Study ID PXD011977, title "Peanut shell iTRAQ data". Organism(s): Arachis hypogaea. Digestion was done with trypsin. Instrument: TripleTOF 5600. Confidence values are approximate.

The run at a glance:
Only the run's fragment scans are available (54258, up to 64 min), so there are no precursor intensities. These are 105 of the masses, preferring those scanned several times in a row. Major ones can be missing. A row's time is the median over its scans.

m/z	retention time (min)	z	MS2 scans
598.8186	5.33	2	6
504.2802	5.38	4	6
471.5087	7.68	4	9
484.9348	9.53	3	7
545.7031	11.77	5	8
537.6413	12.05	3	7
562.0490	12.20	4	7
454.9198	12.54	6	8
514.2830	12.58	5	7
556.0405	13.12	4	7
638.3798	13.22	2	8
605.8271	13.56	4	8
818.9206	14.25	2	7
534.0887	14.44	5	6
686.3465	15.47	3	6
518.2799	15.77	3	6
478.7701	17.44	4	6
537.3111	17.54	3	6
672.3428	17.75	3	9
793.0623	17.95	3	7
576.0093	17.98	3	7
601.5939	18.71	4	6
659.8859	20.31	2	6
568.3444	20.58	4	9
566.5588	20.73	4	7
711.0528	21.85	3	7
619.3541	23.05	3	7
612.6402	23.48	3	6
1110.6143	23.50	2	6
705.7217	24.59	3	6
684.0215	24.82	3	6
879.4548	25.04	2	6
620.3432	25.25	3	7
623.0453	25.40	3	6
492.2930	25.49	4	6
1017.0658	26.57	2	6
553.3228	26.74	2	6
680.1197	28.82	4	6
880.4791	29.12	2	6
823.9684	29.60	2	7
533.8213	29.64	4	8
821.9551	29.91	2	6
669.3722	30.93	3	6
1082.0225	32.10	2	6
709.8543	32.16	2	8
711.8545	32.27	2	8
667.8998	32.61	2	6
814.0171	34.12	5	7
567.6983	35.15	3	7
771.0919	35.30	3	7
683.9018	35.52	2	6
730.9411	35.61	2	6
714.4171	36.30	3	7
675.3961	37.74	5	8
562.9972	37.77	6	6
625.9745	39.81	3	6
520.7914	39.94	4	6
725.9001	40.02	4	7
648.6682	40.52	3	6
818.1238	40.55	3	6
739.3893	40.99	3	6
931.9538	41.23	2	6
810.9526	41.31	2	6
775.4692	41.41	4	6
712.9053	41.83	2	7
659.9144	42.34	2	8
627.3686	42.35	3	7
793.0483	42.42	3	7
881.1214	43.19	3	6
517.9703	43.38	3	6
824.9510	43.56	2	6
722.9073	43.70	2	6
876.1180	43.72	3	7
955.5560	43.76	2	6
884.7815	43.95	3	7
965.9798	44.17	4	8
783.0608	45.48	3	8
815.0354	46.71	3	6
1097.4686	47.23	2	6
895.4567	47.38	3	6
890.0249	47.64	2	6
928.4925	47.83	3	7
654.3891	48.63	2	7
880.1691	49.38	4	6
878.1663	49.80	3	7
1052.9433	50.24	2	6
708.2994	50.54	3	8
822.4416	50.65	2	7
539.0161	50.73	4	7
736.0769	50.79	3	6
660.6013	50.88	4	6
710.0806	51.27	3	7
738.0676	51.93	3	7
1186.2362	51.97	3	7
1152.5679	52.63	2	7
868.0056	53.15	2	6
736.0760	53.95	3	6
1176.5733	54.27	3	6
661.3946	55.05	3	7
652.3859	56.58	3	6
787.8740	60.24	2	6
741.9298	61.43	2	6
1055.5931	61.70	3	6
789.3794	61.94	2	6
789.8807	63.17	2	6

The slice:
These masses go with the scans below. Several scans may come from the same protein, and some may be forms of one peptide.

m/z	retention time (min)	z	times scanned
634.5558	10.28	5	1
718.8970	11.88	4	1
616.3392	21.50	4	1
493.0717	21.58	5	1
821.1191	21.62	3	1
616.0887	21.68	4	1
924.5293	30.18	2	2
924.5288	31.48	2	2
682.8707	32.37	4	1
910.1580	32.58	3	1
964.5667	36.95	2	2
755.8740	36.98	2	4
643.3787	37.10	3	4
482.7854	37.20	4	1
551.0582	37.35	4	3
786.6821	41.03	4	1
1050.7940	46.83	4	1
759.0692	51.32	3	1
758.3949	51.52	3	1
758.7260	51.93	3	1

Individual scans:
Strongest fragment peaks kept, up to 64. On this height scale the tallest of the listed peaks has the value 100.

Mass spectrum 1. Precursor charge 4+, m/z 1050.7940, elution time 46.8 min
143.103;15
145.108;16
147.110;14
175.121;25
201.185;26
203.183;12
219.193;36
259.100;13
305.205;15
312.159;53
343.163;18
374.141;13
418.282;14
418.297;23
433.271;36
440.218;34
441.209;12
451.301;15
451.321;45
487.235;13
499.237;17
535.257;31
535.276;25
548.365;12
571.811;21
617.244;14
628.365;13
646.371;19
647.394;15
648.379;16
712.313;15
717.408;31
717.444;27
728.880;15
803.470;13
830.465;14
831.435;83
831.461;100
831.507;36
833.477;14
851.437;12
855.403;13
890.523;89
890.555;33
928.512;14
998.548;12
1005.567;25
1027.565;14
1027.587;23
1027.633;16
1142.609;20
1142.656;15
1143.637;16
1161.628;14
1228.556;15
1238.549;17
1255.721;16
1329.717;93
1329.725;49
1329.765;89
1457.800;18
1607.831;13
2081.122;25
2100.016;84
Candidate: (itraq8)-QGGVANPVDINSSVSAVDEDIEQAGLPAGVDPENVK(itraq8) via the M+1 peak (confidence 0.80) or (itraq8)-QGGVANPVDIN(deam)SSVSAVDEDIEQAGLPAGVDPENVK(itraq8) (confidence 0.05) or something unlisted (confidence 0.15)
The extra dalton could be deamidation or an isotope peak.
Source protein: SAP domain-containing protein (Ahy_A10g050154, A0A445B8P8)
Fragment assignments, taking the likeliest candidate: 343.16 = internal DIN, 433.27 = b1, 451.32 = y1, 628.37 = b4-H2O, 646.37 = b4, 647.39 = y3-NH3, 717.41 = b5, 803.47 = a6, 831.46 = b6, 890.52 = y5, 928.51 = b7, 1005.57 = y6, 1027.59 = b8, 1142.61 = b9, 1143.64 = y8-H2O, 1161.63 = y8, 1329.73 = y10

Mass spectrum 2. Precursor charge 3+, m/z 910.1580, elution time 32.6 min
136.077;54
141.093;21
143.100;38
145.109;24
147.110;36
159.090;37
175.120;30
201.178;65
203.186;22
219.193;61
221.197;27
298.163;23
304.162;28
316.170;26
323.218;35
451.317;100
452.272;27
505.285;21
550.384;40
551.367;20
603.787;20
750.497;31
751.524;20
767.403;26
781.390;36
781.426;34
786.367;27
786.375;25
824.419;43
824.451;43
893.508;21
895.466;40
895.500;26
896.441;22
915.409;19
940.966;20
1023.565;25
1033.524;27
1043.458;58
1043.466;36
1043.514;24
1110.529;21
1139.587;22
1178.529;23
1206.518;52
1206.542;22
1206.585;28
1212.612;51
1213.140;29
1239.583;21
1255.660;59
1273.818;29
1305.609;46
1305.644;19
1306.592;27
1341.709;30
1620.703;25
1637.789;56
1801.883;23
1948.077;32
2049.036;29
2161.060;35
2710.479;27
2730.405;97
Candidate: (itraq8)-FDVDERDNVENIEVSIVK(itraq8) (confidence 0.90)
Source protein: SAP domain-containing protein (Ahy_A10g050154, A0A445B8P8)
Fragment assignments: 451.32 = y1, 452.27 = b1, 550.38 = y2, 750.50 = y4, 781.39 = b4, 1139.59 = b17 2+, 1637.79 = b11, 1948.08 = y14, 2161.06 = b16-H2O

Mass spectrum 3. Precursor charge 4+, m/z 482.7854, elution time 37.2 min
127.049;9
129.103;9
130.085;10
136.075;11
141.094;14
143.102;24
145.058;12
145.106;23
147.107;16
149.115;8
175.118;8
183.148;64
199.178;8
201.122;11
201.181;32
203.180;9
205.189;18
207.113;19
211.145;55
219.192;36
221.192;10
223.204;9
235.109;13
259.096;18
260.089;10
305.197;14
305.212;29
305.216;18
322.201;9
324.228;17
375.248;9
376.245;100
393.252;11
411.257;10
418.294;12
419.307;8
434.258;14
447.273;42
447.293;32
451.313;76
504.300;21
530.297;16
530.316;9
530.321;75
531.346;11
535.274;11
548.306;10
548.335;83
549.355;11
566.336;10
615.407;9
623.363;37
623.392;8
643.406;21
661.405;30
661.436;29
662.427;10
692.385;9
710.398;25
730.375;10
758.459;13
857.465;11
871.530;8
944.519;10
Candidate: (itraq8)-AATLPLLSFSGDK(itraq8) (confidence 0.99)
Source protein: Large ribosomal subunit protein uL4c (Ahy_B09g095372, A0A444XDM9)
Fragment assignments: 305.21 = tag ion, 324.23 = internal LPL, 376.25 = b1, 411.26 = internal PLLS, 447.29 = b2, 451.31 = y1, 530.32 = b3-H2O, 548.34 = b3, 566.34 = y2, 623.36 = y3, 643.41 = b4-H2O, 661.41 = b4, 692.39 = y4-H2O, 710.40 = y4, 758.46 = b5, 857.47 = y5

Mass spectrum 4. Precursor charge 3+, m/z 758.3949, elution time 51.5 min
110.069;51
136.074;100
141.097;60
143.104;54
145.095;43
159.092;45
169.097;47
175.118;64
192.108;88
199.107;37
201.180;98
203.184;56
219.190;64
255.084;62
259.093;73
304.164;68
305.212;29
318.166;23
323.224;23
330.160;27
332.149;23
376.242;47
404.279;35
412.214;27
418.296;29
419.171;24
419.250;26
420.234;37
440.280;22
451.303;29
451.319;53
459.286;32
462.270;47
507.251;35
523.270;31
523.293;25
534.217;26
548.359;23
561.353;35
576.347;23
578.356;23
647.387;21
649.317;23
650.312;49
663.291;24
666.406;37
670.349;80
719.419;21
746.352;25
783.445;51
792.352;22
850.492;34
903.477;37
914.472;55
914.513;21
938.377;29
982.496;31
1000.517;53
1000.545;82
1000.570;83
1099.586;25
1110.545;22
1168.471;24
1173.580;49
Candidate: (itraq8)-AM(ox)FLMMEVPENVVLSSR (confidence 0.99)
Source protein: Large ribosomal subunit protein uL4c (Ahy_B09g095372, A0A444XDM9)
Fragment assignments: 175.12 = y1, 305.21 = tag ion, 376.24 = b1, 459.29 = b2-CH4SO, 462.27 = y4, 523.29 = b2, 670.35 = b3, 783.45 = b4, 903.48 = y8, 914.47 = b5, 1000.55 = y9

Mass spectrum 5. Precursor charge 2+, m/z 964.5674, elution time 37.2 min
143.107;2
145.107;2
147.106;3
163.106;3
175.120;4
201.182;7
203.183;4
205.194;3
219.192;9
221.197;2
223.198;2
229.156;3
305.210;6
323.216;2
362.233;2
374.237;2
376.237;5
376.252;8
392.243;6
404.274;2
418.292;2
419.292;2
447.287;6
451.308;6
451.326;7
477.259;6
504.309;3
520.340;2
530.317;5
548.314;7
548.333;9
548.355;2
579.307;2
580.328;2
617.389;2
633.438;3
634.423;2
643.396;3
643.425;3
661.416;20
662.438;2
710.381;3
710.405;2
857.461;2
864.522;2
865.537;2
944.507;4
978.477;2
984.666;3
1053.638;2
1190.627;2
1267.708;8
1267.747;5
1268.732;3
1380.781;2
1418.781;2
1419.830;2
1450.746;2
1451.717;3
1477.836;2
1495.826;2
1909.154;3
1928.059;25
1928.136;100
Same neutral mass as scan 3, at another charge and at about the same time. The peaks in common include scan 3's b1, b2, b3, b4, y4 and y5.
Candidate: (itraq8)-AATLPLLSFSGDK(itraq8) (confidence 0.99)
Source protein: Large ribosomal subunit protein uL4c (Ahy_B09g095372, A0A444XDM9)
Fragment assignments: 376.25 = b1, 419.29 = a2, 447.29 = b2, 451.33 = y1, 520.34 = a3, 530.32 = b3-H2O, 548.33 = b3, 643.40 = b4-H2O, 661.42 = b4, 710.41 = y4, 857.46 = y5, 944.51 = y6, 1267.71 = y9, 1380.78 = y10, 1477.84 = b12, 1928.14 = precursor

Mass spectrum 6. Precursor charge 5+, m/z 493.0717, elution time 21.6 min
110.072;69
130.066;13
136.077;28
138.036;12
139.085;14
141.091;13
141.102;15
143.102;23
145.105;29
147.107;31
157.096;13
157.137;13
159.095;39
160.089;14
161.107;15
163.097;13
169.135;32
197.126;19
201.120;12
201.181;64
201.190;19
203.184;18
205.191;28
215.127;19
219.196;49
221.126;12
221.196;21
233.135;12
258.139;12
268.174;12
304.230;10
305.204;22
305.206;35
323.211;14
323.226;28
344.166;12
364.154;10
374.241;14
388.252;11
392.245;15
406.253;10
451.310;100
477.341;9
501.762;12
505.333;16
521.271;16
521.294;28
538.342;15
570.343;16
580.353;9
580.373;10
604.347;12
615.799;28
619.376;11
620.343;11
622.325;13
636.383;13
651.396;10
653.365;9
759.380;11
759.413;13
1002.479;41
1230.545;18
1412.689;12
Candidate: (itraq8)-TDTHQDIDISPVALAEK(itraq8) (confidence 0.99)
Source protein: SAP domain-containing protein (Ahy_A10g050154, A0A445B8P8)
Fragment assignments: 110.07 = immonium H, 305.21 = tag ion, 406.25 = b1, 451.31 = y1, 521.29 = b2, 580.35 = y2, 615.80 = b8 2+, 622.33 = b3, 651.40 = y3, 759.38 = b4, 1002.48 = b6, 1412.69 = b10-H2O

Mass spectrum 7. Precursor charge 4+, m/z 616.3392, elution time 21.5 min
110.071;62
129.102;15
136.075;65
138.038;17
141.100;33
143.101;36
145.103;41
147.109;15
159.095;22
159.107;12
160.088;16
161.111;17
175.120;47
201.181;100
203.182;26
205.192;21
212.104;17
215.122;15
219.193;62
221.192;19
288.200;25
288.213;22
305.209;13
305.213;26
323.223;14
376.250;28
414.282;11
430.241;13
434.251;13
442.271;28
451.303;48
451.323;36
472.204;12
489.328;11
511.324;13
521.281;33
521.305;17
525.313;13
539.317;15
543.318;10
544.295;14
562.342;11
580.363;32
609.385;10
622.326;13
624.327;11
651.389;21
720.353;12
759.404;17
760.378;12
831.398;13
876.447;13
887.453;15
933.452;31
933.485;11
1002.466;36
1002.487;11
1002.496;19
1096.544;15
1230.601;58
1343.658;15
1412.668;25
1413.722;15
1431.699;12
Candidate: (itraq8)-TDTHQDIDISPVALAEK(itraq8) via the M+1 peak (confidence 0.99)
Source protein: SAP domain-containing protein (Ahy_A10g050154, A0A445B8P8)
Fragment assignments: 110.07 = immonium H, 305.21 = tag ion, 451.32 = y1, 472.20 = internal QDID, 521.28 = b2, 562.34 = y2-H2O, 580.36 = y2, 622.33 = b3, 651.39 = y3, 759.40 = b4, 887.45 = b5, 1002.49 = b6, 1230.60 = b8, 1343.66 = b9

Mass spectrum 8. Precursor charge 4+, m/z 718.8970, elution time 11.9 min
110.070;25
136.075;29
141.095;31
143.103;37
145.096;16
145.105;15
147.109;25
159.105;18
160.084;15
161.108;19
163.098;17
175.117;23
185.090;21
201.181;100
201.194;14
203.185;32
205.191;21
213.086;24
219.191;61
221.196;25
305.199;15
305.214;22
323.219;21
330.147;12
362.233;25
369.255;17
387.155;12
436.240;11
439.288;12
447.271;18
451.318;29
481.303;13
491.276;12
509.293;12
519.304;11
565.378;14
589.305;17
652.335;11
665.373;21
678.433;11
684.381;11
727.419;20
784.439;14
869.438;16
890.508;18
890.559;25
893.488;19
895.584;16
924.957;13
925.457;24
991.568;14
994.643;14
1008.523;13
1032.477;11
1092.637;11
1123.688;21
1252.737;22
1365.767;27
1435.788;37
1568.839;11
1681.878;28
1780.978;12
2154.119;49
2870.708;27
Candidate: (itraq8)-K(itraq8)ASVEENSNNVTTPDLNK(itraq8) (confidence 0.99)
Source protein: SAP domain-containing protein (Ahy_A10g050154, A0A445B8P8)
Fragment assignments: 305.21 = tag ion, 369.26 = b1 2+, 439.29 = b3-H2O 2+, 451.32 = y1, 678.43 = y3, 727.42 = b8 2+, 784.44 = b9 2+, 890.51 = y5, 895.58 = b3, 991.57 = y6, 994.64 = b4, 1092.64 = y7, 1123.69 = b5, 1252.74 = b6, 1435.79 = b8-H2O, 1681.88 = b10, 1780.98 = b11

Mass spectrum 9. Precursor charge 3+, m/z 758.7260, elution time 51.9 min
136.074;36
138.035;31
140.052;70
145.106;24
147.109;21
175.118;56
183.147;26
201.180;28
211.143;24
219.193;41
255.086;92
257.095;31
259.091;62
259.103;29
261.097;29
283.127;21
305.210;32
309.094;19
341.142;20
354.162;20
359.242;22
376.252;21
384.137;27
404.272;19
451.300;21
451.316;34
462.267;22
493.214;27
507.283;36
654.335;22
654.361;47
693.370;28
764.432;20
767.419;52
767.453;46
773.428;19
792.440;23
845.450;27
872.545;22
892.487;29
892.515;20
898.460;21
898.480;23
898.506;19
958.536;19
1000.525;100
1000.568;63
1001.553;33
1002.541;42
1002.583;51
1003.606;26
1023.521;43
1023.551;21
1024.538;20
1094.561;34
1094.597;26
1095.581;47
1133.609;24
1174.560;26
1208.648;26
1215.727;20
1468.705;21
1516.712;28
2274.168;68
Candidate: (itraq8)-AMFLMM(ox)EVPENVVLSSR via the M+1 peak (confidence 0.95)
Source protein: Large ribosomal subunit protein uL4c (Ahy_B09g095372, A0A444XDM9)
Fragment assignments: 175.12 = y1, 305.21 = tag ion, 376.25 = b1, 462.27 = y4, 507.28 = b2, 654.36 = b3, 767.45 = b4, 898.48 = b5, 1000.53 = y9, 1174.56 = b7

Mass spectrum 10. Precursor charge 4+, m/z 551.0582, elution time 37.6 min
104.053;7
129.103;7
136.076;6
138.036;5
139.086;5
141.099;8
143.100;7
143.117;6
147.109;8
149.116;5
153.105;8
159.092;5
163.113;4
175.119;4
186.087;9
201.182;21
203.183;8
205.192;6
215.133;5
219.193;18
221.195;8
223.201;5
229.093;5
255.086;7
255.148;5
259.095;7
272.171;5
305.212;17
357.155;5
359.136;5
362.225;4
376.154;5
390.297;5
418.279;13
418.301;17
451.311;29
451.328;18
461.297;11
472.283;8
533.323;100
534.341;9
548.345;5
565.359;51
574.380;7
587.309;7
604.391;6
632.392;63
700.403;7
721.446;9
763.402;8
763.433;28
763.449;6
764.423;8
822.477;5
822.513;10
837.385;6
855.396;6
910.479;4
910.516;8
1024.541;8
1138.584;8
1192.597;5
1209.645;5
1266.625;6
Candidate: (itraq8)-LDVMFNNAGITGVNK(itraq8) (confidence 0.99)
Source protein: Secoisolariciresinol dehydrogenase (Ahy_A08g040601, A0A445BZQ3)
Fragment assignments: 104.05 = immonium M, 186.09 = internal NA, 229.09 = internal NN, 305.21 = tag ion, 390.30 = a1, 418.30 = b1, 451.31 = y1, 533.32 = b2, 548.35 = y2-NH3, 565.36 = y2, 604.39 = a3, 632.39 = b3, 721.45 = y4, 763.43 = b4, 822.51 = y5, 910.52 = b5, 1024.54 = b6, 1138.58 = b7, 1192.60 = b8-NH3, 1209.65 = b8, 1266.63 = b9

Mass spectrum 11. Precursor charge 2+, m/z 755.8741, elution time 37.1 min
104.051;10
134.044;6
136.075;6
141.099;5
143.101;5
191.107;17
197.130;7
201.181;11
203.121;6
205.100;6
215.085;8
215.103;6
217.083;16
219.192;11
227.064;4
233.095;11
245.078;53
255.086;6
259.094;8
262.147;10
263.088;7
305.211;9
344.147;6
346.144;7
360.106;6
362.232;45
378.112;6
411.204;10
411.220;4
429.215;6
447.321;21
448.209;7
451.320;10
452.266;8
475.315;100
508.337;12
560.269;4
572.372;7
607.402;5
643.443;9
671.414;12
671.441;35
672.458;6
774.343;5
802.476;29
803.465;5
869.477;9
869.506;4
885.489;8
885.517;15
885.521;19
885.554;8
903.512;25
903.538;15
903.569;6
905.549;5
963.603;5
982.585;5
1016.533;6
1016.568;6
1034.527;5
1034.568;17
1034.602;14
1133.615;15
Candidate: (itraq8)-GIPVMTMVDED (confidence 0.99)
Source protein: Polyribonucleotide nucleotidyltransferase 2, mitochondrial (Ahy_B05g074516, A0A444YZ41)
Fragment assignments: 104.05 = immonium M, 134.04 = y1, 197.13 = internal PV, 205.10 = internal MT-CO, 215.09 = internal MT-H2O, 215.10 = internal VD, 233.10 = internal MT, 245.08 = y2-H2O, 263.09 = y2, 305.21 = tag ion, 344.15 = internal VDE, 346.14 = internal MVD, 360.11 = y3-H2O, 362.23 = b1, 378.11 = y3, 429.22 = internal PVMT, 447.32 = a2, 475.32 = b2, 572.37 = b3, 643.44 = a4, 671.44 = b4, 802.48 = b5, 885.52 = b6-H2O, 903.54 = b6, 1016.57 = b7-H2O, 1034.57 = b7, 1133.62 = b8

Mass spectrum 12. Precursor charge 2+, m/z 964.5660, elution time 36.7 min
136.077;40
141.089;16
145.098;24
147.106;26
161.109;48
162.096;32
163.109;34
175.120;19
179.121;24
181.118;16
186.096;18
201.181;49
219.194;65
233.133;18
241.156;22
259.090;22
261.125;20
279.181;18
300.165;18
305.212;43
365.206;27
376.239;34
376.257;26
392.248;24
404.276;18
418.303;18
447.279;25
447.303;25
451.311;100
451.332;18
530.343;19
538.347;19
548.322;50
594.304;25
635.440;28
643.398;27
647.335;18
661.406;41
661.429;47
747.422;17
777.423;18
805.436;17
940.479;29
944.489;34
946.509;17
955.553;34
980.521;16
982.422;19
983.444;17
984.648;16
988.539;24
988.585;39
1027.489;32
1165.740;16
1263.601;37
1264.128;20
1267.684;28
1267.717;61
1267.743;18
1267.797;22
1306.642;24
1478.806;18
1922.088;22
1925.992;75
The same precursor as scan 5. Recurring here: scan 5's b2, b3, b4, y6 and y9.
Candidate: (itraq8)-AATLPLLSFSGDK(itraq8) (confidence 0.90)
Source protein: Large ribosomal subunit protein uL4c (Ahy_B09g095372, A0A444XDM9)
Fragment assignments: 305.21 = tag ion, 447.28 = b2, 451.31 = y1, 548.32 = b3, 643.40 = b4-H2O, 661.43 = b4, 944.49 = y6, 955.55 = precursor-H2O 2+, 984.65 = b7, 1267.72 = y9

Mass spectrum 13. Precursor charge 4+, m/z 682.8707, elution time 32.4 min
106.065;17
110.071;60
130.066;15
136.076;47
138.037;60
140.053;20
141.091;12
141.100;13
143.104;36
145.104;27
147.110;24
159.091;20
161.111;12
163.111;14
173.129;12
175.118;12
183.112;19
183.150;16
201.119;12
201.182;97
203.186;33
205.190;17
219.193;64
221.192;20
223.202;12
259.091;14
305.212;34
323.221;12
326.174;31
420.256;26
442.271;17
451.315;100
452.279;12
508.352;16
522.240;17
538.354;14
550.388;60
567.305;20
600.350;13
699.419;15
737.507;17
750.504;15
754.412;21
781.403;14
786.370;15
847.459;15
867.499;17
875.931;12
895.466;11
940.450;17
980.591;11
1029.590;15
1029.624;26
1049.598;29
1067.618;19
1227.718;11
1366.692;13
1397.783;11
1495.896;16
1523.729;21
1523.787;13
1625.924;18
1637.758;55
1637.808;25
The same neutral mass as scan 2, in a different charge state and at about the same time. The peaks in common include that scan's b1, b4, b11, y1, y2 and y4.
Candidate: (itraq8)-FDVDERDNVENIEVSIVK(itraq8) (confidence 0.99)
Source protein: SAP domain-containing protein (Ahy_A10g050154, A0A445B8P8)
Fragment assignments: 305.21 = tag ion, 451.32 = y1, 452.28 = b1, 550.39 = y2, 567.31 = b2, 750.50 = y4, 781.40 = b4, 875.93 = b12 2+, 940.45 = b13 2+, 1523.73 = b10, 1637.76 = b11

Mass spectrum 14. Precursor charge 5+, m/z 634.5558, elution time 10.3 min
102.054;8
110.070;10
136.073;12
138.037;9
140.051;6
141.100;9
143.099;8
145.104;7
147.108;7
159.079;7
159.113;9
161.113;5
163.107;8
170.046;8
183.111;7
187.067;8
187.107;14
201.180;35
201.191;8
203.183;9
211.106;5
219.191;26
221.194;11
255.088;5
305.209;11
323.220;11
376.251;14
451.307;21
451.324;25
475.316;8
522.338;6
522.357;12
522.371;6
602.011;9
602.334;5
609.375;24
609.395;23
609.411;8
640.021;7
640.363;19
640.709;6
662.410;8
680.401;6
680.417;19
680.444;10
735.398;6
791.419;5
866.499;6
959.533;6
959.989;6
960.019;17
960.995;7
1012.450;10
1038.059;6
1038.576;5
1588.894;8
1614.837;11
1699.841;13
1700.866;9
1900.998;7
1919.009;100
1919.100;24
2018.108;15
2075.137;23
Candidate: (itraq8)-AVK(itraq8)PRPGGSETDDVGEVSVASAK(itraq8) (confidence 0.99)
Source protein: Polyribonucleotide nucleotidyltransferase 2, mitochondrial (Ahy_B05g074516, A0A444YZ41)
Fragment assignments: 102.05 = immonium E, 159.08 = internal AS, 159.11 = internal VS-CO, 187.11 = internal VS, 376.25 = b1, 451.32 = y1, 475.32 = b2, 522.36 = y2, 602.01 = b12 3+, 609.40 = y3, 640.36 = b13 3+, 662.41 = y4-H2O, 680.42 = y4, 735.40 = b16 3+, 791.42 = y13 2+, 960.02 = b13 2+, 1038.06 = b15 2+, 1901.00 = b13-H2O, 1919.01 = b13, 2018.11 = b14, 2075.14 = b15

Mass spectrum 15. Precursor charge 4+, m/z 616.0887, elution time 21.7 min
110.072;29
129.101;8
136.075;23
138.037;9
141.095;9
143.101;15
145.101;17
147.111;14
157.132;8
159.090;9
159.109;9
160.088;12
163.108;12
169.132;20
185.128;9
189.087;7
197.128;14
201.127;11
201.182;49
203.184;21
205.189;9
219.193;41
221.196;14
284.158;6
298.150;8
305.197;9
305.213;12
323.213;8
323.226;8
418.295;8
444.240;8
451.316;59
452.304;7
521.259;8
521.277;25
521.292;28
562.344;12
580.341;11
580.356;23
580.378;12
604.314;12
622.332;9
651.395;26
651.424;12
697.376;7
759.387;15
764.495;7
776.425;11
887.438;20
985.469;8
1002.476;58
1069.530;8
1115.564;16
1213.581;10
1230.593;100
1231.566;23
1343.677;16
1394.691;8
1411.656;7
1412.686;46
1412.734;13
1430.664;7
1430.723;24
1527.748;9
Same neutral mass as scan 6, in a different charge state and at about the same time. Shared peaks include that scan's b2, b3, b4, b6, y1, y2 and y3.
Candidate: (itraq8)-TDTHQDIDISPVALAEK(itraq8) (confidence 0.99)
Source protein: SAP domain-containing protein (Ahy_A10g050154, A0A445B8P8)
Fragment assignments: 110.07 = immonium H, 157.13 = internal AL-CO, 169.13 = internal PV-CO, 185.13 = internal AL, 197.13 = internal PV, 284.16 = internal SPV, 305.21 = tag ion, 451.32 = y1, 521.29 = b2, 562.34 = y2-H2O, 580.36 = y2, 604.31 = b3-H2O, 622.33 = b3, 651.40 = y3, 759.39 = b4, 764.50 = y4, 887.44 = b5, 985.47 = b6-NH3, 1002.48 = b6, 1115.56 = b7, 1213.58 = b8-NH3, 1230.59 = b8, 1343.68 = b9, 1412.69 = b10-H2O, 1430.72 = b10, 1527.75 = b11

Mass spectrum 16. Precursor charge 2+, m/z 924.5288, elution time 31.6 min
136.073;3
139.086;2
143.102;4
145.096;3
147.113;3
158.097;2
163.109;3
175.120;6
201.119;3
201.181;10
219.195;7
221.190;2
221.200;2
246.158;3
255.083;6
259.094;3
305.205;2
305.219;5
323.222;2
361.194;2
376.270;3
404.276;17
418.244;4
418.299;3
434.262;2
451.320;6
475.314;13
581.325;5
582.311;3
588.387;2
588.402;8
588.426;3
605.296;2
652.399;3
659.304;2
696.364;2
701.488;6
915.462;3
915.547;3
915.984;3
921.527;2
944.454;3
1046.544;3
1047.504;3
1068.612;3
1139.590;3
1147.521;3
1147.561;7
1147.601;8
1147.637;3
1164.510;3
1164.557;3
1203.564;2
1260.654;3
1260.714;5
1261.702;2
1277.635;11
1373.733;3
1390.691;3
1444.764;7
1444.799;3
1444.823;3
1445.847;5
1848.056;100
Candidate: (itraq8)-VALITGGASGIGEATAR (confidence 0.90)
Source protein: Secoisolariciresinol dehydrogenase (Ahy_A08g040601, A0A445BZQ3)
Fragment assignments: 175.12 = y1, 246.16 = y2, 404.28 = b1, 418.24 = y4, 475.31 = b2, 588.40 = b3, 701.49 = b4, 915.46 = y10-NH3, 1147.56 = y13, 1260.65 = y14, 1373.73 = y15, 1444.76 = y16, 1848.06 = precursor

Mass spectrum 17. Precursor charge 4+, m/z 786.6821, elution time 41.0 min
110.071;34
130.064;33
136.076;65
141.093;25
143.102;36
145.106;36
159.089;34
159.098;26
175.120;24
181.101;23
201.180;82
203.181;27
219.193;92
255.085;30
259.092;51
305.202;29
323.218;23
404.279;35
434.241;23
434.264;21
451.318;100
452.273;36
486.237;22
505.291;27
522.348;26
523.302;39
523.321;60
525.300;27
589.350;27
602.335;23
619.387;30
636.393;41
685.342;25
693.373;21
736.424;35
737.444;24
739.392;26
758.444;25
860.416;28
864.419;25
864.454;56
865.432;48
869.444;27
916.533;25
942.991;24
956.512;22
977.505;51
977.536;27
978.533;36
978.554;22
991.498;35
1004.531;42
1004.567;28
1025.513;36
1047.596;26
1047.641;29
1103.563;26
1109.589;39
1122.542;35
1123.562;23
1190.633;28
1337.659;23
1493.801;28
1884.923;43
Candidate: (itraq8)-VQGFPTILVFGADK(itraq8)DSPAPYEGAR (confidence 0.90)
Source protein: protein disulfide-isomerase (Ahy_B07g088217, A0A444YDZ8)
Fragment assignments: 136.08 = immonium Y, 175.12 = y1, 404.28 = b1, 589.35 = b3, 736.42 = b4, 739.39 = y11-NH3 2+, 860.42 = y8, 869.44 = y14 2+, 916.53 = b6-H2O, 942.99 = y15 2+, 1047.60 = b7, 1884.92 = y15

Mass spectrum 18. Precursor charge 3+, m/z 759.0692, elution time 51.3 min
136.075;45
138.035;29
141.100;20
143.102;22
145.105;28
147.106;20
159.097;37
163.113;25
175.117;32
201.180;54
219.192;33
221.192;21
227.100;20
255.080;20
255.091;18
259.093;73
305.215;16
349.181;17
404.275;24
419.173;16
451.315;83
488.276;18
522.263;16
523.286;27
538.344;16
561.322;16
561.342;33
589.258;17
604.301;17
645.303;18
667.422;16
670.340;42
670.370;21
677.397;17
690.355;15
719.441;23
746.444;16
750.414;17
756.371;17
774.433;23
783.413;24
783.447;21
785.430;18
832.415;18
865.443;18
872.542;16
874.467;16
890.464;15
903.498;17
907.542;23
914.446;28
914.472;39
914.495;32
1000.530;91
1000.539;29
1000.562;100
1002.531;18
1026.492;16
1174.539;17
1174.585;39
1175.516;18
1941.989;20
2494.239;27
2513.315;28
Candidate: (itraq8)-AM(ox)FLMMEVPENVVLSSR via the M+2 peak (confidence 0.99)
Source protein: Large ribosomal subunit protein uL4c (Ahy_B09g095372, A0A444XDM9)
Fragment assignments: 175.12 = y1, 349.18 = y3, 523.29 = b2, 561.34 = y5, 670.34 = b3, 719.44 = b4-CH4SO, 774.43 = y7, 783.45 = b4, 903.50 = y8, 914.47 = b5, 1000.54 = y9, 1174.54 = b7

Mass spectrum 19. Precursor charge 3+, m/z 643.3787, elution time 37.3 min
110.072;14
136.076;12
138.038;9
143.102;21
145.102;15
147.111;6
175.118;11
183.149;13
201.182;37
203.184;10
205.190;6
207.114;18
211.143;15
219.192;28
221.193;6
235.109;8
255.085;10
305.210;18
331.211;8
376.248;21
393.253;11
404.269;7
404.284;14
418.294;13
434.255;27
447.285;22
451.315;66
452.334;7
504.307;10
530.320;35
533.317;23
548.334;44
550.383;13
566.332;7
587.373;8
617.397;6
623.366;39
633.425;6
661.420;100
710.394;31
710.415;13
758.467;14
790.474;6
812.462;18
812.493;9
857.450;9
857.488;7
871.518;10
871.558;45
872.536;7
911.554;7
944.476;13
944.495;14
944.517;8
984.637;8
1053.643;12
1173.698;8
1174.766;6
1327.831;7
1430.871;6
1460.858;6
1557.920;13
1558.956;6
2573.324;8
Same neutral mass as scan 3, at another charge and at about the same time. The peaks in common include scan 3's b1, b2, b3, b4, b5, y1, y3 and y4.
Candidate: (itraq8)-AATLPLLSFSGDK(itraq8) (confidence 0.99)
Source protein: Large ribosomal subunit protein uL4c (Ahy_B09g095372, A0A444XDM9)
Fragment assignments: 183.15 = internal LP-CO, 207.11 = internal SF-CO, 211.14 = internal LP, 235.11 = internal SF, 305.21 = tag ion, 376.25 = b1, 447.29 = b2, 451.32 = y1, 530.32 = b3-H2O, 548.33 = b3, 623.37 = y3, 633.43 = a4, 661.42 = b4, 710.39 = y4, 758.47 = b5, 871.56 = b6, 944.50 = y6, 984.64 = b7, 1053.64 = b8-H2O

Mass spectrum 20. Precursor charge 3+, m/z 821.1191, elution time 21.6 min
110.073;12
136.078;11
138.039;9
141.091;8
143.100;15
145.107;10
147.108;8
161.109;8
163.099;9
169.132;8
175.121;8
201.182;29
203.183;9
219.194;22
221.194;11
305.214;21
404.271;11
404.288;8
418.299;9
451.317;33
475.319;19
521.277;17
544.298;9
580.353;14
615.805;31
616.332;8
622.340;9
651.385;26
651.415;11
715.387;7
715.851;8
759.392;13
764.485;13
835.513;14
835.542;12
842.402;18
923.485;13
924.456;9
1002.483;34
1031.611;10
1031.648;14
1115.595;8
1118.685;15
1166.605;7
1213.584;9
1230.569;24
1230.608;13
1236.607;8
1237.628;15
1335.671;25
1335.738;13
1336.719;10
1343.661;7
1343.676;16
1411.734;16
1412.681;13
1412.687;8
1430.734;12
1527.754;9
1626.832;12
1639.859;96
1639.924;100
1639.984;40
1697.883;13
Same neutral mass as scan 15, at another charge and at about the same time. Recurring here: that scan's b8, b9, b10, b11, y1, y2, y3 and y4.
Candidate: (itraq8)-TDTHQDIDISPVALAEK(itraq8) (confidence 0.99)
Source protein: SAP domain-containing protein (Ahy_A10g050154, A0A445B8P8)
Fragment assignments: 110.07 = immonium H, 305.21 = tag ion, 451.32 = y1, 521.28 = b2, 580.35 = y2, 615.81 = b8 2+, 622.34 = b3, 651.39 = y3, 715.85 = b10 2+, 759.39 = b4, 764.49 = y4, 835.51 = y5, 1002.48 = b6, 1031.65 = y7, 1118.69 = y8, 1213.58 = b8-NH3, 1230.61 = b8, 1343.68 = b9, 1412.69 = b10-H2O, 1430.73 = b10, 1527.75 = b11, 1626.83 = b12, 1697.88 = b13

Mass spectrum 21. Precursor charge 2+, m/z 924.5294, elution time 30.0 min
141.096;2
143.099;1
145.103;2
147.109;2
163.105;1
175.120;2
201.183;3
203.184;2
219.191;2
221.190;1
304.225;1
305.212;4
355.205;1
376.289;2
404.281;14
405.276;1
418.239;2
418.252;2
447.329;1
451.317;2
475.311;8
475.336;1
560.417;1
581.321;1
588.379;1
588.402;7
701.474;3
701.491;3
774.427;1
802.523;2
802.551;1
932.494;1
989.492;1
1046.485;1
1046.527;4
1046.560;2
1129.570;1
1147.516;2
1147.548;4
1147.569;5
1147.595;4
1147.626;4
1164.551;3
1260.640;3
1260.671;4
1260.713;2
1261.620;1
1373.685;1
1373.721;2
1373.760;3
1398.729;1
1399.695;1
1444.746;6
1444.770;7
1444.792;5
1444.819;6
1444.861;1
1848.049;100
Same precursor as scan 16, but 2 min earlier. Recurring here: scan 16's b3, b4, y1, y4, y13, y14, y15 and y16.
Candidate: (itraq8)-VALITGGASGIGEATAR (confidence 0.99)
Source protein: Secoisolariciresinol dehydrogenase (Ahy_A08g040601, A0A445BZQ3)
Fragment assignments: 175.12 = y1, 305.21 = tag ion, 376.29 = a1, 404.28 = b1, 418.24 = y4, 447.33 = a2, 475.31 = b2, 560.42 = a3, 588.40 = b3, 701.49 = b4, 802.52 = b5, 932.49 = y10, 989.49 = y11, 1046.53 = y12, 1129.57 = y13-H2O, 1147.57 = y13, 1260.64 = y14, 1373.72 = y15, 1444.77 = y16, 1848.05 = precursor

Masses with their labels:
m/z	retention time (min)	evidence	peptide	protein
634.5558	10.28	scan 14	(itraq8)-AVK(itraq8)PRPGGSETDDVGEVSVASAK(itraq8)	Polyribonucleotide nucleotidyltransferase 2, mitochondrial (A0A444YZ41)
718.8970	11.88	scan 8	(itraq8)-K(itraq8)ASVEENSNNVTTPDLNK(itraq8)	SAP domain-containing protein (A0A445B8P8)
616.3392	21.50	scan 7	(itraq8)-TDTHQDIDISPVALAEK(itraq8) via the M+1 peak	SAP domain-containing protein (A0A445B8P8)
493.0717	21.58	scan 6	(itraq8)-TDTHQDIDISPVALAEK(itraq8)	SAP domain-containing protein (A0A445B8P8)
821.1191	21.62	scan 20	(itraq8)-TDTHQDIDISPVALAEK(itraq8)	SAP domain-containing protein (A0A445B8P8)
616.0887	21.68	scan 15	(itraq8)-TDTHQDIDISPVALAEK(itraq8)	SAP domain-containing protein (A0A445B8P8)
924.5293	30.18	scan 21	(itraq8)-VALITGGASGIGEATAR	Secoisolariciresinol dehydrogenase (A0A445BZQ3)
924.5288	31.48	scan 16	(itraq8)-VALITGGASGIGEATAR	Secoisolariciresinol dehydrogenase (A0A445BZQ3)
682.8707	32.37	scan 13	(itraq8)-FDVDERDNVENIEVSIVK(itraq8)	SAP domain-containing protein (A0A445B8P8)
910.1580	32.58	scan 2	(itraq8)-FDVDERDNVENIEVSIVK(itraq8)	SAP domain-containing protein (A0A445B8P8)
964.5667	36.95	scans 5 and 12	(itraq8)-AATLPLLSFSGDK(itraq8)	Large ribosomal subunit protein uL4c (A0A444XDM9)
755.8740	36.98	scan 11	(itraq8)-GIPVMTMVDED	Polyribonucleotide nucleotidyltransferase 2, mitochondrial (A0A444YZ41)
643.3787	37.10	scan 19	(itraq8)-AATLPLLSFSGDK(itraq8)	Large ribosomal subunit protein uL4c (A0A444XDM9)
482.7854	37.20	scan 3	(itraq8)-AATLPLLSFSGDK(itraq8)	Large ribosomal subunit protein uL4c (A0A444XDM9)
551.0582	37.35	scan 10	(itraq8)-LDVMFNNAGITGVNK(itraq8)	Secoisolariciresinol dehydrogenase (A0A445BZQ3)
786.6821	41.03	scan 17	(itraq8)-VQGFPTILVFGADK(itraq8)DSPAPYEGAR	protein disulfide-isomerase (A0A444YDZ8)
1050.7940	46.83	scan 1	(itraq8)-QGGVANPVDINSSVSAVDEDIEQAGLPAGVDPENVK(itraq8) via the M+1 peak (uncertain)	SAP domain-containing protein (A0A445B8P8)
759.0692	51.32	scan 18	(itraq8)-AM(ox)FLMMEVPENVVLSSR via the M+2 peak	Large ribosomal subunit protein uL4c (A0A444XDM9)
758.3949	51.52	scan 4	(itraq8)-AM(ox)FLMMEVPENVVLSSR	Large ribosomal subunit protein uL4c (A0A444XDM9)
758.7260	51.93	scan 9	(itraq8)-AMFLMM(ox)EVPENVVLSSR via the M+1 peak	Large ribosomal subunit protein uL4c (A0A444XDM9)

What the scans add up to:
- Scans 1, 2, 6, 7, 8, 13, 15 and 20: 4 peptides of SAP domain-containing protein (Ahy_A10g050154, A0A445B8P8). These scans cover residues 148-183, 350-367, 405-422 and 439-455 of its 731 residues.
- Scans 3, 4, 5, 9, 12, 18 and 19: 2 peptides of Large ribosomal subunit protein uL4c (Ahy_B09g095372, A0A444XDM9). These scans cover residues 46-58 and 200-216 of its 296 residues.
- Scans 10, 16 and 21: 2 peptides of Secoisolariciresinol dehydrogenase (Ahy_A08g040601, A0A445BZQ3). These scans cover residues 18-34 and 91-105 of its 271 residues.
- Scans 11 and 14: 2 peptides of Polyribonucleotide nucleotidyltransferase 2, mitochondrial (Ahy_B05g074516, A0A444YZ41). These scans cover residues 777-799 and 994-1004 of its 1004 residues.